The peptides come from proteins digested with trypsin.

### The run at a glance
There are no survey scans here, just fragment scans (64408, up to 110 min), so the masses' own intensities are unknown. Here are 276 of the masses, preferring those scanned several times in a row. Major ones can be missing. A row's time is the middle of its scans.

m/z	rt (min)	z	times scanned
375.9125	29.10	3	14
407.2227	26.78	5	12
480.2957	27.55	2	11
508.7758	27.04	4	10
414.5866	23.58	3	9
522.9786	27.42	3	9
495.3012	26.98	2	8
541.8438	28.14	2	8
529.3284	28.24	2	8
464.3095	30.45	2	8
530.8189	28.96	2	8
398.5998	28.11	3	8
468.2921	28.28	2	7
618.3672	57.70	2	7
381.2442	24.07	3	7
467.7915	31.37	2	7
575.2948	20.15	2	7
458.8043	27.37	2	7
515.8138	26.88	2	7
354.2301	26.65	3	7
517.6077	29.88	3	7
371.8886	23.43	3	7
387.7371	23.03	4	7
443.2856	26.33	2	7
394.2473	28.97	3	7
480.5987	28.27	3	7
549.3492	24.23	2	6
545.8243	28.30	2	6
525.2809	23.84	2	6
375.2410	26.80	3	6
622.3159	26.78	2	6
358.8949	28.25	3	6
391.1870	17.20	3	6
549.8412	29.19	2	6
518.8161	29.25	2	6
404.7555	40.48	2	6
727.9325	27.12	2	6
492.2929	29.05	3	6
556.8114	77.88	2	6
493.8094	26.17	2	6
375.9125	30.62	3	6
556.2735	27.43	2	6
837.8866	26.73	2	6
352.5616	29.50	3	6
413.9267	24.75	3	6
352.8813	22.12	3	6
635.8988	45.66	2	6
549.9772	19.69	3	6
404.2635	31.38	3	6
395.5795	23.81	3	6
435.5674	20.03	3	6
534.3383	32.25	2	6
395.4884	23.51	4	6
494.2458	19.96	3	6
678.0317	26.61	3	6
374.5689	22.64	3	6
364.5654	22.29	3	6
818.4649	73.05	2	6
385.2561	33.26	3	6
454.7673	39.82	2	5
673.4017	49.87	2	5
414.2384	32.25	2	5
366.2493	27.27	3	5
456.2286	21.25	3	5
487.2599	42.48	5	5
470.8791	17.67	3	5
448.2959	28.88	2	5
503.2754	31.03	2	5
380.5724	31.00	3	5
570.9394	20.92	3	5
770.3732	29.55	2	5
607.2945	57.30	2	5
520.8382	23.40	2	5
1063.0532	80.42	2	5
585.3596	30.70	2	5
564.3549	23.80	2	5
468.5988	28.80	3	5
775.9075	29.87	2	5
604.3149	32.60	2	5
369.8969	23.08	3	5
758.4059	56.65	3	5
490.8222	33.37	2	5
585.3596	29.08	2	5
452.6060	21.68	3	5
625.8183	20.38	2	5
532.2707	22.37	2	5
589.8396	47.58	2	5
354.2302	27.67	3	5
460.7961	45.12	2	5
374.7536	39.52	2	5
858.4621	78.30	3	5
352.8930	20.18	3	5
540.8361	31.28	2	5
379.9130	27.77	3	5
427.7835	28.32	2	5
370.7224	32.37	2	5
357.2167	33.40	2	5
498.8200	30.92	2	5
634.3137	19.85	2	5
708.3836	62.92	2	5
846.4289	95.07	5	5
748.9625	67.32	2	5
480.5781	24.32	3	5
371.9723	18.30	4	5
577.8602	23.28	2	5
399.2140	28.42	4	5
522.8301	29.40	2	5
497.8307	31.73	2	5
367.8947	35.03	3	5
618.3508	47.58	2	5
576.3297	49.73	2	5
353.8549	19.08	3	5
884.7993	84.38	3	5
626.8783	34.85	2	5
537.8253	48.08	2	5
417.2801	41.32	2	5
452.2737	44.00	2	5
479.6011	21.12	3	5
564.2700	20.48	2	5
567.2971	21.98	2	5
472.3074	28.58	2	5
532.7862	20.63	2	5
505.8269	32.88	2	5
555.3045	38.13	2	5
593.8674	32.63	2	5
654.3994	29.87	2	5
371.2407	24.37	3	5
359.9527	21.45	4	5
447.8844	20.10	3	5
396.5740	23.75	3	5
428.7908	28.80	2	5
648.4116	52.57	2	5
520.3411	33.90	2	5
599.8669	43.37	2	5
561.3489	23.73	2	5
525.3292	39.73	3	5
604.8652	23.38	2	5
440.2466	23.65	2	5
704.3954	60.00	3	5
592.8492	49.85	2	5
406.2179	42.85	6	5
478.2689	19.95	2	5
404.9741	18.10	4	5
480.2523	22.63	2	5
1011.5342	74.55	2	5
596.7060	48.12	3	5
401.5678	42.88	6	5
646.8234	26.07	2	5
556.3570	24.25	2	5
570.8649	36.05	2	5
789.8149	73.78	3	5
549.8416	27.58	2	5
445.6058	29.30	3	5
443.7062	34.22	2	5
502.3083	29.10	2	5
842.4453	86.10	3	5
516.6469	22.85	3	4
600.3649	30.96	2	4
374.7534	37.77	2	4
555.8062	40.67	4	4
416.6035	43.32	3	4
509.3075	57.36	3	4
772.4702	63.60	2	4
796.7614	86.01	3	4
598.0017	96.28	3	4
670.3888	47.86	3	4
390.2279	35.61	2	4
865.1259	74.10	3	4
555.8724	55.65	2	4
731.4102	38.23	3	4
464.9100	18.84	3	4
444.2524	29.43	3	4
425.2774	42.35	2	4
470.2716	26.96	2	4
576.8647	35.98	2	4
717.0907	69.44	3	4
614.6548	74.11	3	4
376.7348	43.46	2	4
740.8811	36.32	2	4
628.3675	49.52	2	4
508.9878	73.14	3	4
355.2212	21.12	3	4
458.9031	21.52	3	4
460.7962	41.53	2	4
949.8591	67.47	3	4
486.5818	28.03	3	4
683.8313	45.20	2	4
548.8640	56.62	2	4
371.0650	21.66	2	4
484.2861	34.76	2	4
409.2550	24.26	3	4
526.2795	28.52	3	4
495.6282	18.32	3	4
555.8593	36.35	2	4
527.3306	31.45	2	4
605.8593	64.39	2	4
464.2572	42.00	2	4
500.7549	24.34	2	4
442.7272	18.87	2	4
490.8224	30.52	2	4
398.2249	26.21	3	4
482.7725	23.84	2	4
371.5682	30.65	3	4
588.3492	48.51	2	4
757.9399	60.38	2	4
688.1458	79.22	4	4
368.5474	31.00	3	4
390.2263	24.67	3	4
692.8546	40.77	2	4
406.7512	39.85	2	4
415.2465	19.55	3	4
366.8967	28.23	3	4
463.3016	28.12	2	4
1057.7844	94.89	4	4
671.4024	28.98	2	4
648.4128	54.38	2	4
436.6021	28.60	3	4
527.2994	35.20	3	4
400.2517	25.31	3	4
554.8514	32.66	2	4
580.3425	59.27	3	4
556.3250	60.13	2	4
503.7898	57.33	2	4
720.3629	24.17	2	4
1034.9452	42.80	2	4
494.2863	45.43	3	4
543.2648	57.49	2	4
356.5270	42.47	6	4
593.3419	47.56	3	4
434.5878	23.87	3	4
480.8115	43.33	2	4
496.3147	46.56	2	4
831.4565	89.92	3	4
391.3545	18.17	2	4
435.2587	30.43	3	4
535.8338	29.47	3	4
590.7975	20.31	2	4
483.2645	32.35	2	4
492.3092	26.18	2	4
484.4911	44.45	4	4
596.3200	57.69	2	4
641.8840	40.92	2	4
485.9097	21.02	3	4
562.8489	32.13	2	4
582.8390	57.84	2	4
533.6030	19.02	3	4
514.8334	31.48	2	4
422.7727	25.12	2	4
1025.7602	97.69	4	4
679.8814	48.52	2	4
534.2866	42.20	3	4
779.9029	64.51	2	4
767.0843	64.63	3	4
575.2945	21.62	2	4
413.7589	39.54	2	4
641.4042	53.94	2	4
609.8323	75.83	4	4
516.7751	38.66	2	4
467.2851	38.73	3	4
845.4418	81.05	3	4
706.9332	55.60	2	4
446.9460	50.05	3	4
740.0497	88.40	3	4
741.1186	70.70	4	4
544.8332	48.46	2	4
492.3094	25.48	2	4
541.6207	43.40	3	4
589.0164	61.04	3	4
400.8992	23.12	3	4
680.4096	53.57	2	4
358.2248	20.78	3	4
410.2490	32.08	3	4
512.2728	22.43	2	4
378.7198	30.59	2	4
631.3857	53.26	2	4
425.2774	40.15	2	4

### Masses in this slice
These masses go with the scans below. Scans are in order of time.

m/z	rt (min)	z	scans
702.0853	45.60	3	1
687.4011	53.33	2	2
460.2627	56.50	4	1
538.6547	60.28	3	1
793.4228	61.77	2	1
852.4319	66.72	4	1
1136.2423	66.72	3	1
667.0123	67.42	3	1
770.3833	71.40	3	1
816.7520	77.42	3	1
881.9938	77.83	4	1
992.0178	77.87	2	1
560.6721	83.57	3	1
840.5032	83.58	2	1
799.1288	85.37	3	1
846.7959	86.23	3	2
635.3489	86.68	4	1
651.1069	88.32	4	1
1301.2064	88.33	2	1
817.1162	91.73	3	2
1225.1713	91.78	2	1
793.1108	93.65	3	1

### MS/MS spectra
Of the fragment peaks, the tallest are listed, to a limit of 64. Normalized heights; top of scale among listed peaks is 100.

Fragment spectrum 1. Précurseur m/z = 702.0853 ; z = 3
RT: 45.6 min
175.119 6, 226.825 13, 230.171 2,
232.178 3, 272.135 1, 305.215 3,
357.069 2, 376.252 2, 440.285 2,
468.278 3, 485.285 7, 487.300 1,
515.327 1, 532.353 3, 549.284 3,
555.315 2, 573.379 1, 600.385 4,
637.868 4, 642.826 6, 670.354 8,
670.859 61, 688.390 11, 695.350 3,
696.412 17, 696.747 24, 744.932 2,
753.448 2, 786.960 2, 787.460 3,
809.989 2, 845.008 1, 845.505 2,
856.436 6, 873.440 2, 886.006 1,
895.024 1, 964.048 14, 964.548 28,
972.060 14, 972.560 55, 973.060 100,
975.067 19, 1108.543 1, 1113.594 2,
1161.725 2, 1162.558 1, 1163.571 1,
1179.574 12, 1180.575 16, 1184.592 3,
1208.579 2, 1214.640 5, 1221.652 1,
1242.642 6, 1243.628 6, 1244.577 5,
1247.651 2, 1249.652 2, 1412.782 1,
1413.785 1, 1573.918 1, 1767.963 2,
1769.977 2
Ions assigned: 175.119 (y1 +R), 487.300 (y4 +AQL), 600.385 (y5 +L), 1161.725 (y7 +K(tmtpro)E), 786.960 (y11++), 376.252 (b1 +(tmtpro)-A), 532.353 (b2 +R), 845.008 (b10++), 515.327 (b2-NH3), 696.412 (prec-NH3+++), 305.215 (intact tag), 696.747 (prec-NH3+++ M+1), 787.460 (y11++ M+1), 845.505 (b10++ M+1)
Ranked matches:
1. (tmtpro)-ARPQGEK(tmtpro)ELAQLR: good, 90%

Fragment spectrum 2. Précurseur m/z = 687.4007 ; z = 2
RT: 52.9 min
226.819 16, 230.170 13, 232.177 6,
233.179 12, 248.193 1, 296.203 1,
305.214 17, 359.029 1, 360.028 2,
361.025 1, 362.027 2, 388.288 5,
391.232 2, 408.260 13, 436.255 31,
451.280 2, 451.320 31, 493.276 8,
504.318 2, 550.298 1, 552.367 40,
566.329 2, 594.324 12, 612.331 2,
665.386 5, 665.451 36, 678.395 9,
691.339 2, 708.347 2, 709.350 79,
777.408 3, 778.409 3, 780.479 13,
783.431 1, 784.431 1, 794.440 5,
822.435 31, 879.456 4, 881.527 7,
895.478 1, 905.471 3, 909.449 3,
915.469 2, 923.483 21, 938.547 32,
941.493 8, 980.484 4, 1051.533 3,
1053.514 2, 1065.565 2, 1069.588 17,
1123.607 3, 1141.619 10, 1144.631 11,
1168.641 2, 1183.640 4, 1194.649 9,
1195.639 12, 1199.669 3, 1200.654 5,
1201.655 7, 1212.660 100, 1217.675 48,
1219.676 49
Ions assigned: 451.320 (y1 +K(tmtpro)), 552.367 (y2 +T), 665.451 (y3 +I), 780.479 (y4 +D), 881.527 (y5 +T), 938.547 (y6 +G), 436.255 (b1 +(tmtpro)-M), 493.276 (b2 +G), 594.324 (b3 +T), 709.350 (b4 +D), 822.435 (b5 +I), 923.483 (b6 +T), 691.339 (b4-H2O), 905.471 (b6-H2O), 408.260 (a1), 566.329 (a3), 794.440 (a5), 678.395 (prec-H2O++), 305.214 (intact tag)
Ranked matches:
1. (tmtpro)-MGTDITK(tmtpro): firm, 99%

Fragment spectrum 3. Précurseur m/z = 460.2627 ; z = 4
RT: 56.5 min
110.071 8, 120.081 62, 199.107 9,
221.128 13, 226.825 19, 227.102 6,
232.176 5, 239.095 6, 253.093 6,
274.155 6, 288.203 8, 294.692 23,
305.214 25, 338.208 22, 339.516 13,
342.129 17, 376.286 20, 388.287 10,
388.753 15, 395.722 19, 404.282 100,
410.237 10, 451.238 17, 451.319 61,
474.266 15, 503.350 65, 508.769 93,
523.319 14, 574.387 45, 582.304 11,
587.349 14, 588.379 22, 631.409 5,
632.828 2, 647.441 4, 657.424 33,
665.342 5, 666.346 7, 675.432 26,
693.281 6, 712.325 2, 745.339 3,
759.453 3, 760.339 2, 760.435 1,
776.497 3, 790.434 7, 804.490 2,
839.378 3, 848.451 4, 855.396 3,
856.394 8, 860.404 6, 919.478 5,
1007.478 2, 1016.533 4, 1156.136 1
Ions assigned: 451.319 (y1 +K(tmtpro)), 588.379 (y2 +H), 294.692 (y2++), 338.208 (y3++ +S), 790.434 (y4 +D), 395.722 (y4++), 919.478 (y5 +E), 1016.533 (y6 +P), 508.769 (y6++), 339.516 (y6+++), 582.304 (y7++ +F), 632.828 (y8++ +T), 404.282 (b1 +(tmtpro)-V), 503.350 (b2 +V), 574.387 (b3 +A), 675.432 (b4 +T), 451.238 (y5-H2O++), 657.424 (b4-H2O), 804.490 (b5-H2O), 376.286 (a1), 647.441 (a4), 199.107 (PE-CO internal), 227.102 (PE internal), 342.129 (PED internal), 110.071 (imm H), 120.081 (imm F), 305.214 (intact tag)
Ranked matches:
1. (tmtpro)-VVATFPEDSHK(tmtpro): firm, 99%

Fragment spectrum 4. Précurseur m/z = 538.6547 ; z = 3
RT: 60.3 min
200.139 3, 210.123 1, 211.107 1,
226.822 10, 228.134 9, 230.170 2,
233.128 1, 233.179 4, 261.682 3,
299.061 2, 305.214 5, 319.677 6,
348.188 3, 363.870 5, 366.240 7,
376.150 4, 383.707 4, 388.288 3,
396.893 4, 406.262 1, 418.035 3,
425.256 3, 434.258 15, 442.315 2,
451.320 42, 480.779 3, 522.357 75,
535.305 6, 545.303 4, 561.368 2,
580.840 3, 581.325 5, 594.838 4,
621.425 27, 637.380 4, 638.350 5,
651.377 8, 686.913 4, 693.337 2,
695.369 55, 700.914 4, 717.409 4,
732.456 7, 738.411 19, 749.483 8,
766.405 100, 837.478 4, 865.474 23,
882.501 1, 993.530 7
Ions assigned: 451.320 (y1 +K(tmtpro)), 522.357 (y2 +A), 261.682 (y2++), 621.425 (y3 +V), 749.483 (y4 +Q), 434.258 (b1 +(tmtpro)-E), 581.325 (b2 +F), 638.350 (b3 +G), 695.369 (b4 +G), 766.405 (b5 +A), 865.474 (b6 +V), 993.530 (b7 +Q), 732.456 (y4-NH3), 406.262 (a1), 738.411 (a5), 837.478 (a6), 200.139 (VQ-CO internal), 228.134 (VQ internal), 305.214 (intact tag)
Ranked matches:
1. (tmtpro)-EFGGAVQVAK(tmtpro): firm, 99%

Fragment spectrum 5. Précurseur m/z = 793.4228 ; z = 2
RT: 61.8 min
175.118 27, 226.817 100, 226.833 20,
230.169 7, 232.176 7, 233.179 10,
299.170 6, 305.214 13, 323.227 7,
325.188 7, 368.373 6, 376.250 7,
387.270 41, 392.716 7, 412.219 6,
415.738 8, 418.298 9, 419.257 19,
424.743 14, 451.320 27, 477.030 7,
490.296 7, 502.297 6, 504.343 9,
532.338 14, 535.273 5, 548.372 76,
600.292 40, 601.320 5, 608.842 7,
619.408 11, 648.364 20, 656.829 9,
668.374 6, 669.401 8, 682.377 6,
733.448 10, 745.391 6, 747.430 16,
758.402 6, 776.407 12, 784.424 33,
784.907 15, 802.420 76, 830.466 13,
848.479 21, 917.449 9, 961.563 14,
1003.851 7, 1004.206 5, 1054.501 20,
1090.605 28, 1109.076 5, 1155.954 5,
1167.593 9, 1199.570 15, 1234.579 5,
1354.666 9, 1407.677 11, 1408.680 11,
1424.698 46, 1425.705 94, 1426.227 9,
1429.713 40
Ions assigned: 175.118 (y1 +R), 387.270 (y3 +LV), 502.297 (y4 +D), 802.420 (y6 +WN), 917.449 (y7 +D), 1054.501 (y8 +H), 1167.593 (y9 +I), 419.257 (b1 +(tmtpro)-N), 532.338 (b2 +I), 669.401 (b3 +H), 784.424 (b4 +D), 1199.570 (b7 +WND), 600.292 (b7++), 656.829 (b8++ +L), 504.343 (a2), 784.907 (prec-NH3++), 305.214 (intact tag)
Ranked matches:
1. (tmtpro)-NIHDWNDLVR: firm, 99%

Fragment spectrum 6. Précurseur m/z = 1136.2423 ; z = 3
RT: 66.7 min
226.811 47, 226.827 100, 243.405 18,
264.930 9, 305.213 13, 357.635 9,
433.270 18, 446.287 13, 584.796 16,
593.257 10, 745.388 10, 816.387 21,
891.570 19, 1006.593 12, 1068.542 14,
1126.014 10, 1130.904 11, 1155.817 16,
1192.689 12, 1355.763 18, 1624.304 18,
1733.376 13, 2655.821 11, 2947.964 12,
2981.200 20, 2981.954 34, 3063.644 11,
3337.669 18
Ions assigned: 891.570 (y5), 446.287 (y5++), 1006.593 (y6 +D), 1192.689 (y8 +SV), 1355.763 (y9 +Y), 433.270 (b1 +(tmtpro)-Q), 305.213 (intact tag)
Ranked matches:
1. (tmtpro)-QFNTGSQTADNYYASVYSVDQGVK(tmtpro)R: tentative, 60%
2. something unlisted: tentative, 40%

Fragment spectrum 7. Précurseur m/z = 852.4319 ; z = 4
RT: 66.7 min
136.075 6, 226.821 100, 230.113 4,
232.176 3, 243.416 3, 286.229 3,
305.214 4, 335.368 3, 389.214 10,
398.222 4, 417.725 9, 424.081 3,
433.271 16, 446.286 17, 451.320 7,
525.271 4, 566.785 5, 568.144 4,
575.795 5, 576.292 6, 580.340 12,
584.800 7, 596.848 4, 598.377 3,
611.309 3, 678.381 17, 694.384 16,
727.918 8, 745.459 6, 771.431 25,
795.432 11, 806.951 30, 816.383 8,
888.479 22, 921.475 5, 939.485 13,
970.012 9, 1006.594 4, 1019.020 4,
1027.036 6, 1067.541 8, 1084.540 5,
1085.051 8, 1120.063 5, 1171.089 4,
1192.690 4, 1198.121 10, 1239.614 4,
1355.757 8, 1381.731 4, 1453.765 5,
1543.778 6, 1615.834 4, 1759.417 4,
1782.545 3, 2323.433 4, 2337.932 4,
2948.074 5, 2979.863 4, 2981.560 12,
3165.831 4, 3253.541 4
Ions assigned: 446.286 (y5++), 1006.594 (y6 +D), 1192.690 (y8 +SV), 596.848 (y8++), 1355.757 (y9 +Y), 678.381 (y9++), 727.918 (y10++ +V), 771.431 (y11++ +S), 806.951 (y12++ +A), 888.479 (y13++ +Y), 970.012 (y14++ +Y), 1027.036 (y15++ +N), 1084.540 (y16++ +D), 1120.063 (y17++ +A), 433.271 (b1 +(tmtpro)-Q), 580.340 (b2 +F), 694.384 (b3 +N), 795.432 (b4 +T), 939.485 (b6 +GS), 1067.541 (b7 +Q), 1239.614 (b9 +TA), 921.475 (b6-H2O), 230.113 (QT internal), 136.075 (imm Y), 305.214 (intact tag)
Ranked matches:
1. (tmtpro)-QFNTGSQTADNYYASVYSVDQGVK(tmtpro)R: firm, 99%

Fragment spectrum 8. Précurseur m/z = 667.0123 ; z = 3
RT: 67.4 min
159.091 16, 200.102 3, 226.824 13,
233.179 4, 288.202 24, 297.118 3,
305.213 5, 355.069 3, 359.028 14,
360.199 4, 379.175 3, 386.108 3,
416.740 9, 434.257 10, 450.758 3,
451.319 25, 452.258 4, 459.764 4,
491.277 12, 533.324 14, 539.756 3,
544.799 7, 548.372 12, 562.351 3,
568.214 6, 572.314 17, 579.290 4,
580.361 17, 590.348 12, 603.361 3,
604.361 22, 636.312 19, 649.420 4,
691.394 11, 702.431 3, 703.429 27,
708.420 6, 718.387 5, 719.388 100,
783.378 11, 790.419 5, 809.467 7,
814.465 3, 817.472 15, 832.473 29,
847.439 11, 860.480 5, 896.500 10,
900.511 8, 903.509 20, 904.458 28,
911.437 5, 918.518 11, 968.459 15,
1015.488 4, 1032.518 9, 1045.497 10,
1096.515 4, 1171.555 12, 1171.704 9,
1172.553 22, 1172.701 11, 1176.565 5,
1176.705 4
Ions assigned: 379.175 (y3 +M(ox)GR), 579.290 (y5 +SI), 636.312 (y6 +G), 783.378 (y7 +F), 911.437 (y9 +GA), 968.459 (y10 +G), 1096.515 (y11 +Q), 434.257 (b1 +(tmtpro)-E), 533.324 (b2 +V), 590.348 (b3 +G), 719.388 (b4 +E), 832.473 (b5 +L), 903.509 (b6 +A), 572.314 (y6-CH4SO), 790.419 (y8-CH4SO), 847.439 (y9-CH4SO), 904.458 (y10-CH4SO), 1032.518 (y11-CH4SO), 539.756 (y11-H2O++), 814.465 (b5-H2O), 562.351 (a3), 691.394 (a4), 305.213 (intact tag)
Ranked matches:
1. (tmtpro)-EVGELAQGGAFGSIM(ox)GR: firm, 99%
Probably mixed in: (tmtpro)-ADLVNTWSTQEK(tmtpro)/3 at m/z 667.37, with 451.319 (y1), 491.277 (b2), 580.361 (y2), 604.361 (b3), 703.429 (b4), 708.420 (y3), 809.467 (y4), 817.472 (b5), 896.500 (y5), 918.518 (b6)

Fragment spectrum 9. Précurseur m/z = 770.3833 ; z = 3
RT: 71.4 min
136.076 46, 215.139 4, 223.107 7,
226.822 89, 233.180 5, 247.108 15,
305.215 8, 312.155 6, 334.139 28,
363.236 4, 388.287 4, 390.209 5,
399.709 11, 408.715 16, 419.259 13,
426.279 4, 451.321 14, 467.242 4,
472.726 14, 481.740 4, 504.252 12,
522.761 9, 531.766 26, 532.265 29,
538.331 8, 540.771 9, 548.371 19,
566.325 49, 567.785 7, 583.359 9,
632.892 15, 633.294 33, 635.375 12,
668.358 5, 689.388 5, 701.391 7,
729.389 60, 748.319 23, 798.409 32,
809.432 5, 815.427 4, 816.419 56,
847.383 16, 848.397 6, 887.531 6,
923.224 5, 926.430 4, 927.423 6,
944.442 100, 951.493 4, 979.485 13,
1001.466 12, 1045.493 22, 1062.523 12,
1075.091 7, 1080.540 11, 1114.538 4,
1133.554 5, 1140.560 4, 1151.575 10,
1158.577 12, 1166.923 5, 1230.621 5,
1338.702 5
Ions assigned: 390.209 (y3 +NTR), 504.252 (y4 +N), 633.294 (y5 +E), 748.319 (y6 +D), 847.383 (y7 +V), 944.442 (y8 +P), 472.726 (y8++), 1045.493 (y9 +T), 1158.577 (y10 +L), 419.259 (b1 +(tmtpro)-N), 566.325 (b2 +F), 729.389 (b3 +Y), 816.419 (b4 +S), 979.485 (b5 +Y), 1080.540 (b6 +T), 1151.575 (b7 +A), 926.430 (y8-H2O), 927.423 (y8-NH3), 1140.560 (y10-H2O), 798.409 (b4-H2O), 1062.523 (b6-H2O), 1133.554 (b7-H2O), 538.331 (a2), 701.391 (a3), 951.493 (a5), 215.139 (LT internal), 312.155 (PVD internal), 136.076 (imm Y), 305.215 (intact tag)
Ranked matches:
1. (tmtpro)-NFYSYTALTPVDENNTR: firm, 99%

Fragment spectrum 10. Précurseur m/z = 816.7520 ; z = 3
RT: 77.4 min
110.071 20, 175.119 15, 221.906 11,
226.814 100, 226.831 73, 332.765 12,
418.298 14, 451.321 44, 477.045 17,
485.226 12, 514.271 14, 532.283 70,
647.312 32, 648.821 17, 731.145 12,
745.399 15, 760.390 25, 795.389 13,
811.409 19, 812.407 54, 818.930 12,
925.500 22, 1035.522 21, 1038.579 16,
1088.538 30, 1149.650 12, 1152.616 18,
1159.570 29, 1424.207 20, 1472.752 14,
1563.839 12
Ions assigned: 175.119 (y1 +R), 532.283 (y4 +QQT), 647.312 (y5 +N(deam)), 760.390 (y6 +I), 1088.538 (y9 +DNV), 1159.570 (y10 +A), 648.821 (y11++ +H), 818.930 (y14++ +ILN), 812.407 (b5), 925.500 (b6 +I), 1038.579 (b7 +L), 1152.616 (b8 +N), 795.389 (b12++), 514.271 (y4-H2O), 110.071 (imm H)
Ranked matches:
1. (tmtpro)-SSFADILNHADNVIN(deam)QQTR: good, 95%

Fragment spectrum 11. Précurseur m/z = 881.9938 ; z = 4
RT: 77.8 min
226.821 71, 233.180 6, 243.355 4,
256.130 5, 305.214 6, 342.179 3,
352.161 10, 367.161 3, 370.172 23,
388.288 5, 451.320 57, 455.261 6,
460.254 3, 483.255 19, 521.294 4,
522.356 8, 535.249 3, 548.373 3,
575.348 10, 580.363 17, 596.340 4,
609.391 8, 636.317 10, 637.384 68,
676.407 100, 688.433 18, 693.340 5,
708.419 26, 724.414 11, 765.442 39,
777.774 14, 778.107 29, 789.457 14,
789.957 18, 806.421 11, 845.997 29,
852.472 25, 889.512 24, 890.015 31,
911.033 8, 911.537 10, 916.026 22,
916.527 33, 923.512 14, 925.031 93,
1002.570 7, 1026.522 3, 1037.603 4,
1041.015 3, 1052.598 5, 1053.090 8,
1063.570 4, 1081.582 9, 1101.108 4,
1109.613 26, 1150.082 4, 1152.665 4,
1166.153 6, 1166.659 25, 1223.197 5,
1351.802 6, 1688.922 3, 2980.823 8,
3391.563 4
Ions assigned: 451.320 (y1 +K(tmtpro)), 580.363 (y2 +E), 637.384 (y3 +G), 708.419 (y4 +A), 765.442 (y5 +G), 852.472 (y6 +S), 923.512 (y7 +A), 1081.582 (y9 +SA), 521.294 (b2 +(tmtpro)-SE), 636.317 (b3 +D), 693.340 (b4 +G), 806.421 (b5 +I), 1351.802 (b7 +IK(tmtpro)), 676.407 (b7++), 789.457 (b9++ +PE), 845.997 (b10++ +I), 889.512 (b11++ +S), 925.031 (b12++ +A), 1052.598 (b15++ +PGT), 1109.613 (b16++ +N), 1166.153 (b17++ +I), 1063.570 (y9-H2O), 916.026 (b12-H2O++), 916.527 (b12-NH3++), 1101.108 (b16-NH3++), 256.130 (SAP internal), 370.172 (PGTN internal), 483.255 (PGTNI internal), 596.340 (PGTNII internal), 305.214 (intact tag), 789.957 (b9++ M+1), 890.015 (b11++ M+1), 1053.090 (b15++ M+1)
Ranked matches:
1. (tmtpro)-SEDGIIK(tmtpro)PEISAPGTNIISAASGAGEK(tmtpro): firm, 99%

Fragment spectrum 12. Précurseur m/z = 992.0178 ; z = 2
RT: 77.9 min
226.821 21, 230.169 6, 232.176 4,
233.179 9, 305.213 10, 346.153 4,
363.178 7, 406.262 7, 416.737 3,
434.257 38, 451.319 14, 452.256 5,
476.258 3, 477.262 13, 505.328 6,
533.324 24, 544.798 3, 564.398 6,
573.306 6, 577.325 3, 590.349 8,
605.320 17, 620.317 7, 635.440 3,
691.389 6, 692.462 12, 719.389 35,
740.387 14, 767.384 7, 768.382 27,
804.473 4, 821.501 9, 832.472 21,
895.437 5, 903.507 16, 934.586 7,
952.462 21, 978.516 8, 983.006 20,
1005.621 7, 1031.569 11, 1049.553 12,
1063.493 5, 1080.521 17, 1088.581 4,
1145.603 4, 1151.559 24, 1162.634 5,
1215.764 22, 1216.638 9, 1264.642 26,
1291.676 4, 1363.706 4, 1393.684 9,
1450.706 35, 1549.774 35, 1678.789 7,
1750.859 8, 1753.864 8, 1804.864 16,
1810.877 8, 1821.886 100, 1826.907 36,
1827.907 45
Relative to scan 8, the neutral mass is about 15.99 Da lighter. The peaks in common include scan 8's b1, b2, b3, b4, b5 and b6. Moved by the same mass: scan 8's y3 to 363.178, y6 to 620.317, y7 to 767.384, y9 to 895.437, y10 to 952.462.
Ions assigned: 363.178 (y3 +MGR), 476.258 (y4 +I), 620.317 (y6 +GS), 767.384 (y7 +F), 895.437 (y9 +GA), 952.462 (y10 +G), 1080.521 (y11 +Q), 1151.559 (y12 +A), 1264.642 (y13 +L), 1393.684 (y14 +E), 1450.706 (y15 +G), 1549.774 (y16 +V), 434.257 (b1 +(tmtpro)-E), 533.324 (b2 +V), 590.349 (b3 +G), 719.389 (b4 +E), 832.472 (b5 +L), 903.507 (b6 +A), 1031.569 (b7 +Q), 1088.581 (b8 +G), 1145.603 (b9 +G), 1216.638 (b10 +A), 1363.706 (b11 +F), 346.153 (y3-NH3), 1063.493 (y11-NH3), 406.262 (a1), 505.328 (a2), 691.389 (a4), 804.473 (a5), 983.006 (prec-H2O++), 305.213 (intact tag)
Ranked matches:
1. (tmtpro)-EVGELAQGGAFGSIMGR: firm, 99%
Probably mixed in: (tmtpro)-GDQYPIALEGALK(tmtpro)/2 at m/z 992.07, with 451.319 (y1), 477.262 (b2), 564.398 (y2), 605.320 (b3), 635.440 (y3), 692.462 (y4), 768.382 (b4), 821.501 (y5), 934.586 (y6), 978.516 (b6), 1005.621 (y7), 1049.553 (b7), 1162.634 (b8), 1215.764 (y9), 1291.676 (b9)

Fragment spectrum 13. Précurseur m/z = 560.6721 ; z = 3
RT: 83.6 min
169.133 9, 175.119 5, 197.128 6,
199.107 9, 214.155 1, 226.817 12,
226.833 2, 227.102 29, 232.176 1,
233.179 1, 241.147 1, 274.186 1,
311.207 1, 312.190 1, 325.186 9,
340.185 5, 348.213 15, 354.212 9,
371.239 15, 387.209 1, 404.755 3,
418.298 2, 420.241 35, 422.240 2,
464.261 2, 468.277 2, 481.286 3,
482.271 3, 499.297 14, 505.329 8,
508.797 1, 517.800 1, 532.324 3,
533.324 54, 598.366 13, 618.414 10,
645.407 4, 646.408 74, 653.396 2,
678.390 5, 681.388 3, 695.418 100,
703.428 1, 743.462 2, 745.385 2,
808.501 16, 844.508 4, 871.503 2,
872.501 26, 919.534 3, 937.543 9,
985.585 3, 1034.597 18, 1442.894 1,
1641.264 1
Ions assigned: 175.119 (y1 +R), 274.186 (y2 +V), 371.239 (y3 +P), 499.297 (y4 +Q), 598.366 (y5 +V), 695.418 (y6 +P), 348.213 (y6++), 808.501 (y7 +L), 404.755 (y7++), 937.543 (y8 +E), 1034.597 (y9 +P), 517.800 (y9++), 420.241 (b1 +(tmtpro)-D), 533.324 (b2 +L), 646.408 (b3 +L), 743.462 (b4 +P), 872.501 (b5 +E), 985.585 (b6 +L), 354.212 (y3-NH3), 481.286 (y4-H2O), 482.271 (y4-NH3), 678.390 (y6-NH3), 919.534 (y8-H2O), 508.797 (y9-H2O++), 505.329 (a2), 618.414 (a3), 844.508 (a5), 169.133 (PV-CO internal), 197.128 (PV internal), 199.107 (PE-CO internal), 227.102 (PE internal), 325.186 (PVQ internal), 340.185 (LPE internal), 422.240 (PVQP internal)
Ranked matches:
1. (tmtpro)-DLLPELPVQPVR: firm, 99%

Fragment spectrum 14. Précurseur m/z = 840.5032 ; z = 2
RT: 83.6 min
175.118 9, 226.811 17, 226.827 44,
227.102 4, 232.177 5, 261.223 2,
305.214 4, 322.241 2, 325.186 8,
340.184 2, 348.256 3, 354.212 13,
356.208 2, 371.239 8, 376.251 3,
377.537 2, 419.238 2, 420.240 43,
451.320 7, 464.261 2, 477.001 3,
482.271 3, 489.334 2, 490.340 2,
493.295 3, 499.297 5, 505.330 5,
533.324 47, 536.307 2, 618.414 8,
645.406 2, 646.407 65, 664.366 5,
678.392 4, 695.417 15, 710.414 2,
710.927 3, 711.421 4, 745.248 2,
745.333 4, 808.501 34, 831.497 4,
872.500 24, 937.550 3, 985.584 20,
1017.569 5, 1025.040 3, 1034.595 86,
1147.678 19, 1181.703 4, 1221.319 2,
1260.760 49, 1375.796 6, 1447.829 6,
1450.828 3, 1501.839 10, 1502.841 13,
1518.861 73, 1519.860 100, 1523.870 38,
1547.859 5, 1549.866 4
The same neutral mass as scan 13, in a different charge state and at about the same time. Shared peaks include scan 13's b6, y1, y3, y4, y6, y7, y8 and y9.
Ions assigned: 175.118 (y1 +R), 371.239 (y3 +PV), 499.297 (y4 +Q), 695.417 (y6 +PV), 808.501 (y7 +L), 937.550 (y8 +E), 1034.595 (y9 +P), 1147.678 (y10 +L), 1260.760 (y11 +L), 420.240 (b1 +(tmtpro)-D), 533.324 (b2 +L), 646.407 (b3 +L), 872.500 (b5 +PE), 985.584 (b6 +L), 1181.703 (b8 +PV), 354.212 (y3-NH3), 482.271 (y4-NH3), 678.392 (y6-NH3), 1017.569 (y9-NH3), 505.330 (a2), 618.414 (a3), 831.497 (prec-H2O++), 227.102 (PE internal), 325.186 (PVQ internal), 340.184 (LPE internal), 536.307 (PELPV internal), 664.366 (PELPVQ internal), 305.214 (intact tag)
Ranked matches:
1. (tmtpro)-DLLPELPVQPVR: firm, 99%

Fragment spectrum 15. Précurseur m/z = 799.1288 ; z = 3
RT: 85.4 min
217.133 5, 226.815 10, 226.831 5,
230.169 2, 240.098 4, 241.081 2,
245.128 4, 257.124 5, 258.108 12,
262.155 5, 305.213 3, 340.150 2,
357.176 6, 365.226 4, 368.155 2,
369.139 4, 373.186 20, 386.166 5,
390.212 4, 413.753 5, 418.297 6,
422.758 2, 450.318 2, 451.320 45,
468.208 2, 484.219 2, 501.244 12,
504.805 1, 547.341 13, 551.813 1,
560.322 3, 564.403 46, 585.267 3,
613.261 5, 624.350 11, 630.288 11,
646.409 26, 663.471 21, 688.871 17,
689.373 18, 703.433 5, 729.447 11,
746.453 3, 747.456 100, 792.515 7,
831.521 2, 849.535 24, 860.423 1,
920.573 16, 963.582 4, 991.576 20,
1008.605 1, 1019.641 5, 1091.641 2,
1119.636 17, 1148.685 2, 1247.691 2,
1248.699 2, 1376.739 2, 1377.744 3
Ions assigned: 451.320 (y1 +K(tmtpro)), 564.403 (y2 +L), 663.471 (y3 +V), 792.515 (y4 +E), 849.535 (y5 +G), 920.573 (y6 +A), 1019.641 (y7 +V), 1148.685 (y8 +E), 418.297 (b1 +(tmtpro)-L), 547.341 (b2 +E), 646.409 (b3 +V), 747.456 (b4 +T), 991.576 (b6 +PF), 1119.636 (b7 +Q), 1247.691 (b8 +Q), 1376.739 (b9 +E), 831.521 (y5-H2O), 729.447 (b4-H2O), 963.582 (a6), 1091.641 (a7), 217.133 (PF-CO internal), 240.098 (QE-H2O internal), 245.128 (PF internal), 257.124 (QQ internal), 258.108 (QE internal), 357.176 (QEV internal), 368.155 (QQE-H2O internal), 373.186 (PFQ internal), 386.166 (QQE internal), 501.244 (PFQQ internal), 630.288 (PFQQE internal), 305.213 (intact tag), 1248.699 (b8 M+1), 1377.744 (b9 M+1)
Ranked matches:
1. (tmtpro)-LEVTPFQQEVAGEVLK(tmtpro): firm, 99%

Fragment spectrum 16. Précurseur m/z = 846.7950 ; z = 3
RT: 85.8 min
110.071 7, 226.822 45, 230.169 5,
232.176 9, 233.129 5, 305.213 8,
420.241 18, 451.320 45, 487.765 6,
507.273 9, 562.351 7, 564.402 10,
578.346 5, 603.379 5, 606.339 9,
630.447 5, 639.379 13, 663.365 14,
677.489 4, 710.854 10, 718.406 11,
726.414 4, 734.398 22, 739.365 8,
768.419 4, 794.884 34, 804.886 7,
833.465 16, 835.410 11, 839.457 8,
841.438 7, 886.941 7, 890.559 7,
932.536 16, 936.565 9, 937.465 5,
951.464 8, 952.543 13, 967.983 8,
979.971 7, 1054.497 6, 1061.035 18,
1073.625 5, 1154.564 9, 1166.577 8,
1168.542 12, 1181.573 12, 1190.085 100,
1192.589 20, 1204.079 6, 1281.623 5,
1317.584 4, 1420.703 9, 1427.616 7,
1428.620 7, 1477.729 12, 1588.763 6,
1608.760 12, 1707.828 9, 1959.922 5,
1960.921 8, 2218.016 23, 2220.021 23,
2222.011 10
Ions assigned: 451.320 (y1 +K(tmtpro)), 564.402 (y2 +I), 677.489 (y3 +L), 936.565 (y6 +SDG), 1073.625 (y7 +H), 663.365 (b4), 835.410 (b6 +GN(deam)), 1168.542 (b9 +FAD), 1281.623 (b10 +L), 110.071 (imm H), 305.213 (intact tag)
Ranked matches:
1. (tmtpro)-EASAGN(deam)FADLLAHSDGLIK(tmtpro): good, 95%

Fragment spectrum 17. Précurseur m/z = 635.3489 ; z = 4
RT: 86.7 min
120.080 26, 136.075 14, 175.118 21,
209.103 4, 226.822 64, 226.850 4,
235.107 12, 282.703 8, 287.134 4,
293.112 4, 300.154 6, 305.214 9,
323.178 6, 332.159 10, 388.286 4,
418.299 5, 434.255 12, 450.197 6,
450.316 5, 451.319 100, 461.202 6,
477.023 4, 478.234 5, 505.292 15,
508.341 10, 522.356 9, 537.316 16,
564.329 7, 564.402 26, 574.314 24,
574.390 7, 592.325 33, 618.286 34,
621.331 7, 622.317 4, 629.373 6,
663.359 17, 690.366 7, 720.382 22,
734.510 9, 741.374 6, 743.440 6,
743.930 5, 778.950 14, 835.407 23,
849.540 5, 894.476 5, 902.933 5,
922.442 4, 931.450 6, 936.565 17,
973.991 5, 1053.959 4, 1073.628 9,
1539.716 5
Same neutral mass as scan 16, at another charge. Shared peaks include scan 16's b4, b6, y1, y2, y6 and y7.
Ions assigned: 451.319 (y1 +K(tmtpro)), 564.402 (y2 +I), 282.703 (y2++), 734.510 (y4 +GL), 849.540 (y5 +D), 936.565 (y6 +S), 1073.628 (y7 +H), 537.316 (y7++), 629.373 (y9++ +LA), 778.950 (y12++ +ADL), 434.255 (b1 +(tmtpro)-E), 505.292 (b2 +A), 592.325 (b3 +S), 663.359 (b4 +A), 720.382 (b5 +G), 835.407 (b6 +N(deam)), 902.933 (b15++), 931.450 (b16++ +G), 574.314 (b3-H2O), 922.442 (b16-H2O++), 564.329 (a3), 209.103 (AH internal), 287.134 (ASAG internal), 300.154 (ADL internal), 120.080 (imm F), 305.214 (intact tag)
Ranked matches:
1. (tmtpro)-EASAGN(deam)FADLLAHSDGLIK(tmtpro): firm, 99%

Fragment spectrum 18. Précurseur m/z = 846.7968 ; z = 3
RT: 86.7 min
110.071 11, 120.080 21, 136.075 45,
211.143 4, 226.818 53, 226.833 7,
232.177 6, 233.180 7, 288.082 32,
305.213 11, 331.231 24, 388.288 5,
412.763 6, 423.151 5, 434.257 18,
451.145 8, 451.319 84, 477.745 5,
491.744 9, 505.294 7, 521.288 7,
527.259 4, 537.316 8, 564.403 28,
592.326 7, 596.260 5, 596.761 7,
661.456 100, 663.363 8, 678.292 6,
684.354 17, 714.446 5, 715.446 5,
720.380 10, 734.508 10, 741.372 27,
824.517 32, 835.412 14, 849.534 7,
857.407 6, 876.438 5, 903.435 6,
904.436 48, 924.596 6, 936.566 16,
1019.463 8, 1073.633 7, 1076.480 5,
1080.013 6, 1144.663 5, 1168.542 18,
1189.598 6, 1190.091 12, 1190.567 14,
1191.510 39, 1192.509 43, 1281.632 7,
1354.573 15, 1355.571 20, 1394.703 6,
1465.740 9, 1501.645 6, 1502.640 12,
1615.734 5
Same neutral mass as scan 17, in a different charge state and at about the same time. The peaks in common include that scan's b6, y1, y2, y4, y5, y6, y7 and y7++.
Ions assigned: 451.319 (y1 +K(tmtpro)), 564.403 (y2 +I), 734.508 (y4 +GL), 849.534 (y5 +D), 936.566 (y6 +S), 1073.633 (y7 +H), 537.316 (y7++), 1144.663 (y8 +A), 434.257 (b1 +(tmtpro)-E), 505.294 (b2 +A), 592.326 (b3 +S), 663.363 (b4 +A), 720.380 (b5 +G), 835.412 (b6 +N(deam)), 1168.542 (b9 +FAD), 1281.632 (b10 +L), 1394.703 (b11 +L), 1465.740 (b12 +A), 110.071 (imm H), 120.080 (imm F), 305.213 (intact tag)
Ranked matches:
1. (tmtpro)-EASAGN(deam)FADLLAHSDGLIK(tmtpro): firm, 99%

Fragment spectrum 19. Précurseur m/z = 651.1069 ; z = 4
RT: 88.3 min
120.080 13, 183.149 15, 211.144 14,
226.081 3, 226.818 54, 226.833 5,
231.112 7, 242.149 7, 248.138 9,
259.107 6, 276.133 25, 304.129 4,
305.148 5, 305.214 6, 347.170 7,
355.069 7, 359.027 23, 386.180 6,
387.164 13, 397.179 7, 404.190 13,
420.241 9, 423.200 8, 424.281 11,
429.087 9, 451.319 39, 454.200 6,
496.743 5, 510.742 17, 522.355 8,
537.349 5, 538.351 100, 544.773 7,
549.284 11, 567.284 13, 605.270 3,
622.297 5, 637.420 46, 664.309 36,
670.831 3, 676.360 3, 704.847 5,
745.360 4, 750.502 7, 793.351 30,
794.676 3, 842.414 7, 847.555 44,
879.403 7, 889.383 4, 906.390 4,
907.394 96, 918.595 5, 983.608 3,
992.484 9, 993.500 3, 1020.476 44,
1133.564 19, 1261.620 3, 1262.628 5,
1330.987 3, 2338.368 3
Ions assigned: 451.319 (y1 +K(tmtpro)), 538.351 (y2 +S), 637.420 (y3 +V), 750.502 (y4 +L), 847.555 (y5 +P), 424.281 (y5++), 918.595 (y6 +A), 420.241 (b1 +(tmtpro)-D), 549.284 (b2 +E), 664.309 (b3 +D), 793.351 (b4 +E), 907.394 (b5 +N), 1020.476 (b6 +L), 1133.564 (b7 +I), 1261.620 (b8 +Q), 889.383 (b5-H2O), 879.403 (a5), 992.484 (a6), 183.149 (PL-CO internal), 211.144 (PL internal), 242.149 (IQ internal), 248.138 (QF-CO internal), 276.133 (QF internal), 347.170 (QFA internal), 404.190 (QFQ internal), 423.200 (FQF internal), 120.080 (imm F), 305.214 (intact tag), 1262.628 (b8 M+1)
Ranked matches:
1. (tmtpro)-DEDENLIQFQFAPLVSK(tmtpro): firm, 99%

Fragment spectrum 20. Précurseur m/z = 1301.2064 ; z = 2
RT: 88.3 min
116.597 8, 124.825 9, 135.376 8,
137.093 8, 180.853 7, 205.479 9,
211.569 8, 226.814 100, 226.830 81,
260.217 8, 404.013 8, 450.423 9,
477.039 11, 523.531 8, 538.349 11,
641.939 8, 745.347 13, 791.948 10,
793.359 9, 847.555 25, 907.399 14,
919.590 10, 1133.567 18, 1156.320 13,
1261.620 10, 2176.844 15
The same neutral mass as scan 19, in a different charge state and at about the same time. Shared peaks include that scan's b4, b5, b7, b8, y2 and y5.
Ions assigned: 538.349 (y2 +SK(tmtpro)), 847.555 (y5 +PLV), 793.359 (b4), 907.399 (b5 +N), 1133.567 (b7 +LI), 1261.620 (b8 +Q)
Ranked matches:
1. (tmtpro)-DEDENLIQFQFAPLVSK(tmtpro): good, 90%

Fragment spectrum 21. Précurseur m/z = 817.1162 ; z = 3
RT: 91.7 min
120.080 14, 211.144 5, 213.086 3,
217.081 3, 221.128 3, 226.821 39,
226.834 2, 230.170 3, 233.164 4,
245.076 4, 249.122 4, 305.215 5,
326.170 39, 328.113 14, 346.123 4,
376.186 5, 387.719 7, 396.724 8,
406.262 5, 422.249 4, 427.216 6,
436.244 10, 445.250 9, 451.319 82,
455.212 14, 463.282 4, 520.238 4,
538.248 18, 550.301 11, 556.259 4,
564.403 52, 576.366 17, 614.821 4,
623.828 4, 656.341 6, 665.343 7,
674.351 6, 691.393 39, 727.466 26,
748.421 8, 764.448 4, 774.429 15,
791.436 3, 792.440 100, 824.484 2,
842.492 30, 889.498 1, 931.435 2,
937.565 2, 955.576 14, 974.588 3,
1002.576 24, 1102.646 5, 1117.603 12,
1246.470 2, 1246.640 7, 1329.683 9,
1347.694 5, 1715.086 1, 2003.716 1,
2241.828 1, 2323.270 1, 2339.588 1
Ions assigned: 451.319 (y1 +K(tmtpro)), 564.403 (y2 +L), 727.466 (y3 +Y), 842.492 (y4 +D), 955.576 (y5 +L), 1102.646 (y6 +F), 406.262 (b1 +(tmtpro)-T), 463.282 (b2 +G), 576.366 (b3 +I), 691.393 (b4 +D), 792.440 (b5 +T), 889.498 (b6 +P), 1002.576 (b7 +L), 1117.603 (b8 +D), 1246.640 (b9 +E), 1347.694 (b10 +T), 824.484 (y4-H2O), 937.565 (y5-H2O), 774.429 (b5-H2O), 1329.683 (b10-H2O), 764.448 (a5), 974.588 (a7), 211.144 (PL internal), 217.081 (DT internal), 221.128 (TF-CO internal), 245.076 (DE internal), 249.122 (TF internal), 326.170 (PLD internal), 328.113 (DET-H2O internal), 346.123 (DET internal), 376.186 (FLD internal), 427.216 (IDTP internal), 455.212 (PLDE internal), 556.259 (PLDET internal), 120.080 (imm F), 305.215 (intact tag)
Ranked matches:
1. (tmtpro)-TGIDTPLDETFLDYLK(tmtpro): firm, 99%

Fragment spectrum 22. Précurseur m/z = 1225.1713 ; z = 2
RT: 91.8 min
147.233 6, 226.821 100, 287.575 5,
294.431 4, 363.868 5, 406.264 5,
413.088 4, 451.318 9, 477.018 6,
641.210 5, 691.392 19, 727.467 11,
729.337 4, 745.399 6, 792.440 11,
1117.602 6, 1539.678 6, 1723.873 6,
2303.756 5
Same neutral mass as scan 21, in a different charge state and at about the same time. Shared peaks include that scan's b1, b4, b5, b8, y1 and y3.
Ions assigned: 451.318 (y1 +K(tmtpro)), 727.467 (y3 +YL), 406.264 (b1 +(tmtpro)-T), 691.392 (b4 +GID), 792.440 (b5 +T), 1117.602 (b8 +PLD)
Ranked matches:
1. (tmtpro)-TGIDTPLDETFLDYLK(tmtpro): good, 90%

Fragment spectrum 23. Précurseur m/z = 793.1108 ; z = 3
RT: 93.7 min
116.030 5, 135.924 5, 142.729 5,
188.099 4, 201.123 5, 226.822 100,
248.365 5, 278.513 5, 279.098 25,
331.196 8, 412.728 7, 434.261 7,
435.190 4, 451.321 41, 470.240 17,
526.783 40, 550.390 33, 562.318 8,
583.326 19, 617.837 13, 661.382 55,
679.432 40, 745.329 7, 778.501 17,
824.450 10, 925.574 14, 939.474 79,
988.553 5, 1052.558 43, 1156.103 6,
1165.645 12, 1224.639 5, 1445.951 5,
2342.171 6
Ions assigned: 451.321 (y1 +K(tmtpro)), 550.390 (y2 +V), 679.432 (y3 +E), 778.501 (y4 +V), 925.574 (y5 +F), 434.261 (b1 +(tmtpro)-Q(deam)), 562.318 (b3 +AG), 661.382 (b4 +V), 824.450 (b5 +Y), 939.474 (b6 +D), 1052.558 (b7 +L), 1165.645 (b8 +L), 201.123 (LS internal), 279.098 (YD internal), 435.190 (GVYD internal)
Ranked matches:
1. (tmtpro)-Q(deam)AGVYDLLSEAFVEVK(tmtpro): firm, 99%

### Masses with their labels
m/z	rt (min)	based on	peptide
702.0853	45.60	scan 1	(tmtpro)-ARPQGEK(tmtpro)ELAQLR
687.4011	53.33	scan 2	(tmtpro)-MGTDITK(tmtpro)
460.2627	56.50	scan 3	(tmtpro)-VVATFPEDSHK(tmtpro)
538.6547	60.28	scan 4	(tmtpro)-EFGGAVQVAK(tmtpro)
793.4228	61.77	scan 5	(tmtpro)-NIHDWNDLVR
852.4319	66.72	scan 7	(tmtpro)-QFNTGSQTADNYYASVYSVDQGVK(tmtpro)R
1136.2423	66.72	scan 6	(tmtpro)-QFNTGSQTADNYYASVYSVDQGVK(tmtpro)R (uncertain)
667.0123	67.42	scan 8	(tmtpro)-EVGELAQGGAFGSIM(ox)GR
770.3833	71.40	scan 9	(tmtpro)-NFYSYTALTPVDENNTR
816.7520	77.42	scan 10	(tmtpro)-SSFADILNHADNVIN(deam)QQTR
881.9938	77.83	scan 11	(tmtpro)-SEDGIIK(tmtpro)PEISAPGTNIISAASGAGEK(tmtpro)
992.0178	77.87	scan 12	(tmtpro)-EVGELAQGGAFGSIMGR
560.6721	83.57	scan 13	(tmtpro)-DLLPELPVQPVR
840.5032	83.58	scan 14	(tmtpro)-DLLPELPVQPVR
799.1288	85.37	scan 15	(tmtpro)-LEVTPFQQEVAGEVLK(tmtpro)
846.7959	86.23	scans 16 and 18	(tmtpro)-EASAGN(deam)FADLLAHSDGLIK(tmtpro)
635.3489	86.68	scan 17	(tmtpro)-EASAGN(deam)FADLLAHSDGLIK(tmtpro)
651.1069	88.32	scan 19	(tmtpro)-DEDENLIQFQFAPLVSK(tmtpro)
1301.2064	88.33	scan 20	(tmtpro)-DEDENLIQFQFAPLVSK(tmtpro)
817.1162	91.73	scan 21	(tmtpro)-TGIDTPLDETFLDYLK(tmtpro)
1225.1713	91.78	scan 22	(tmtpro)-TGIDTPLDETFLDYLK(tmtpro)
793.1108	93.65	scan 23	(tmtpro)-Q(deam)AGVYDLLSEAFVEVK(tmtpro)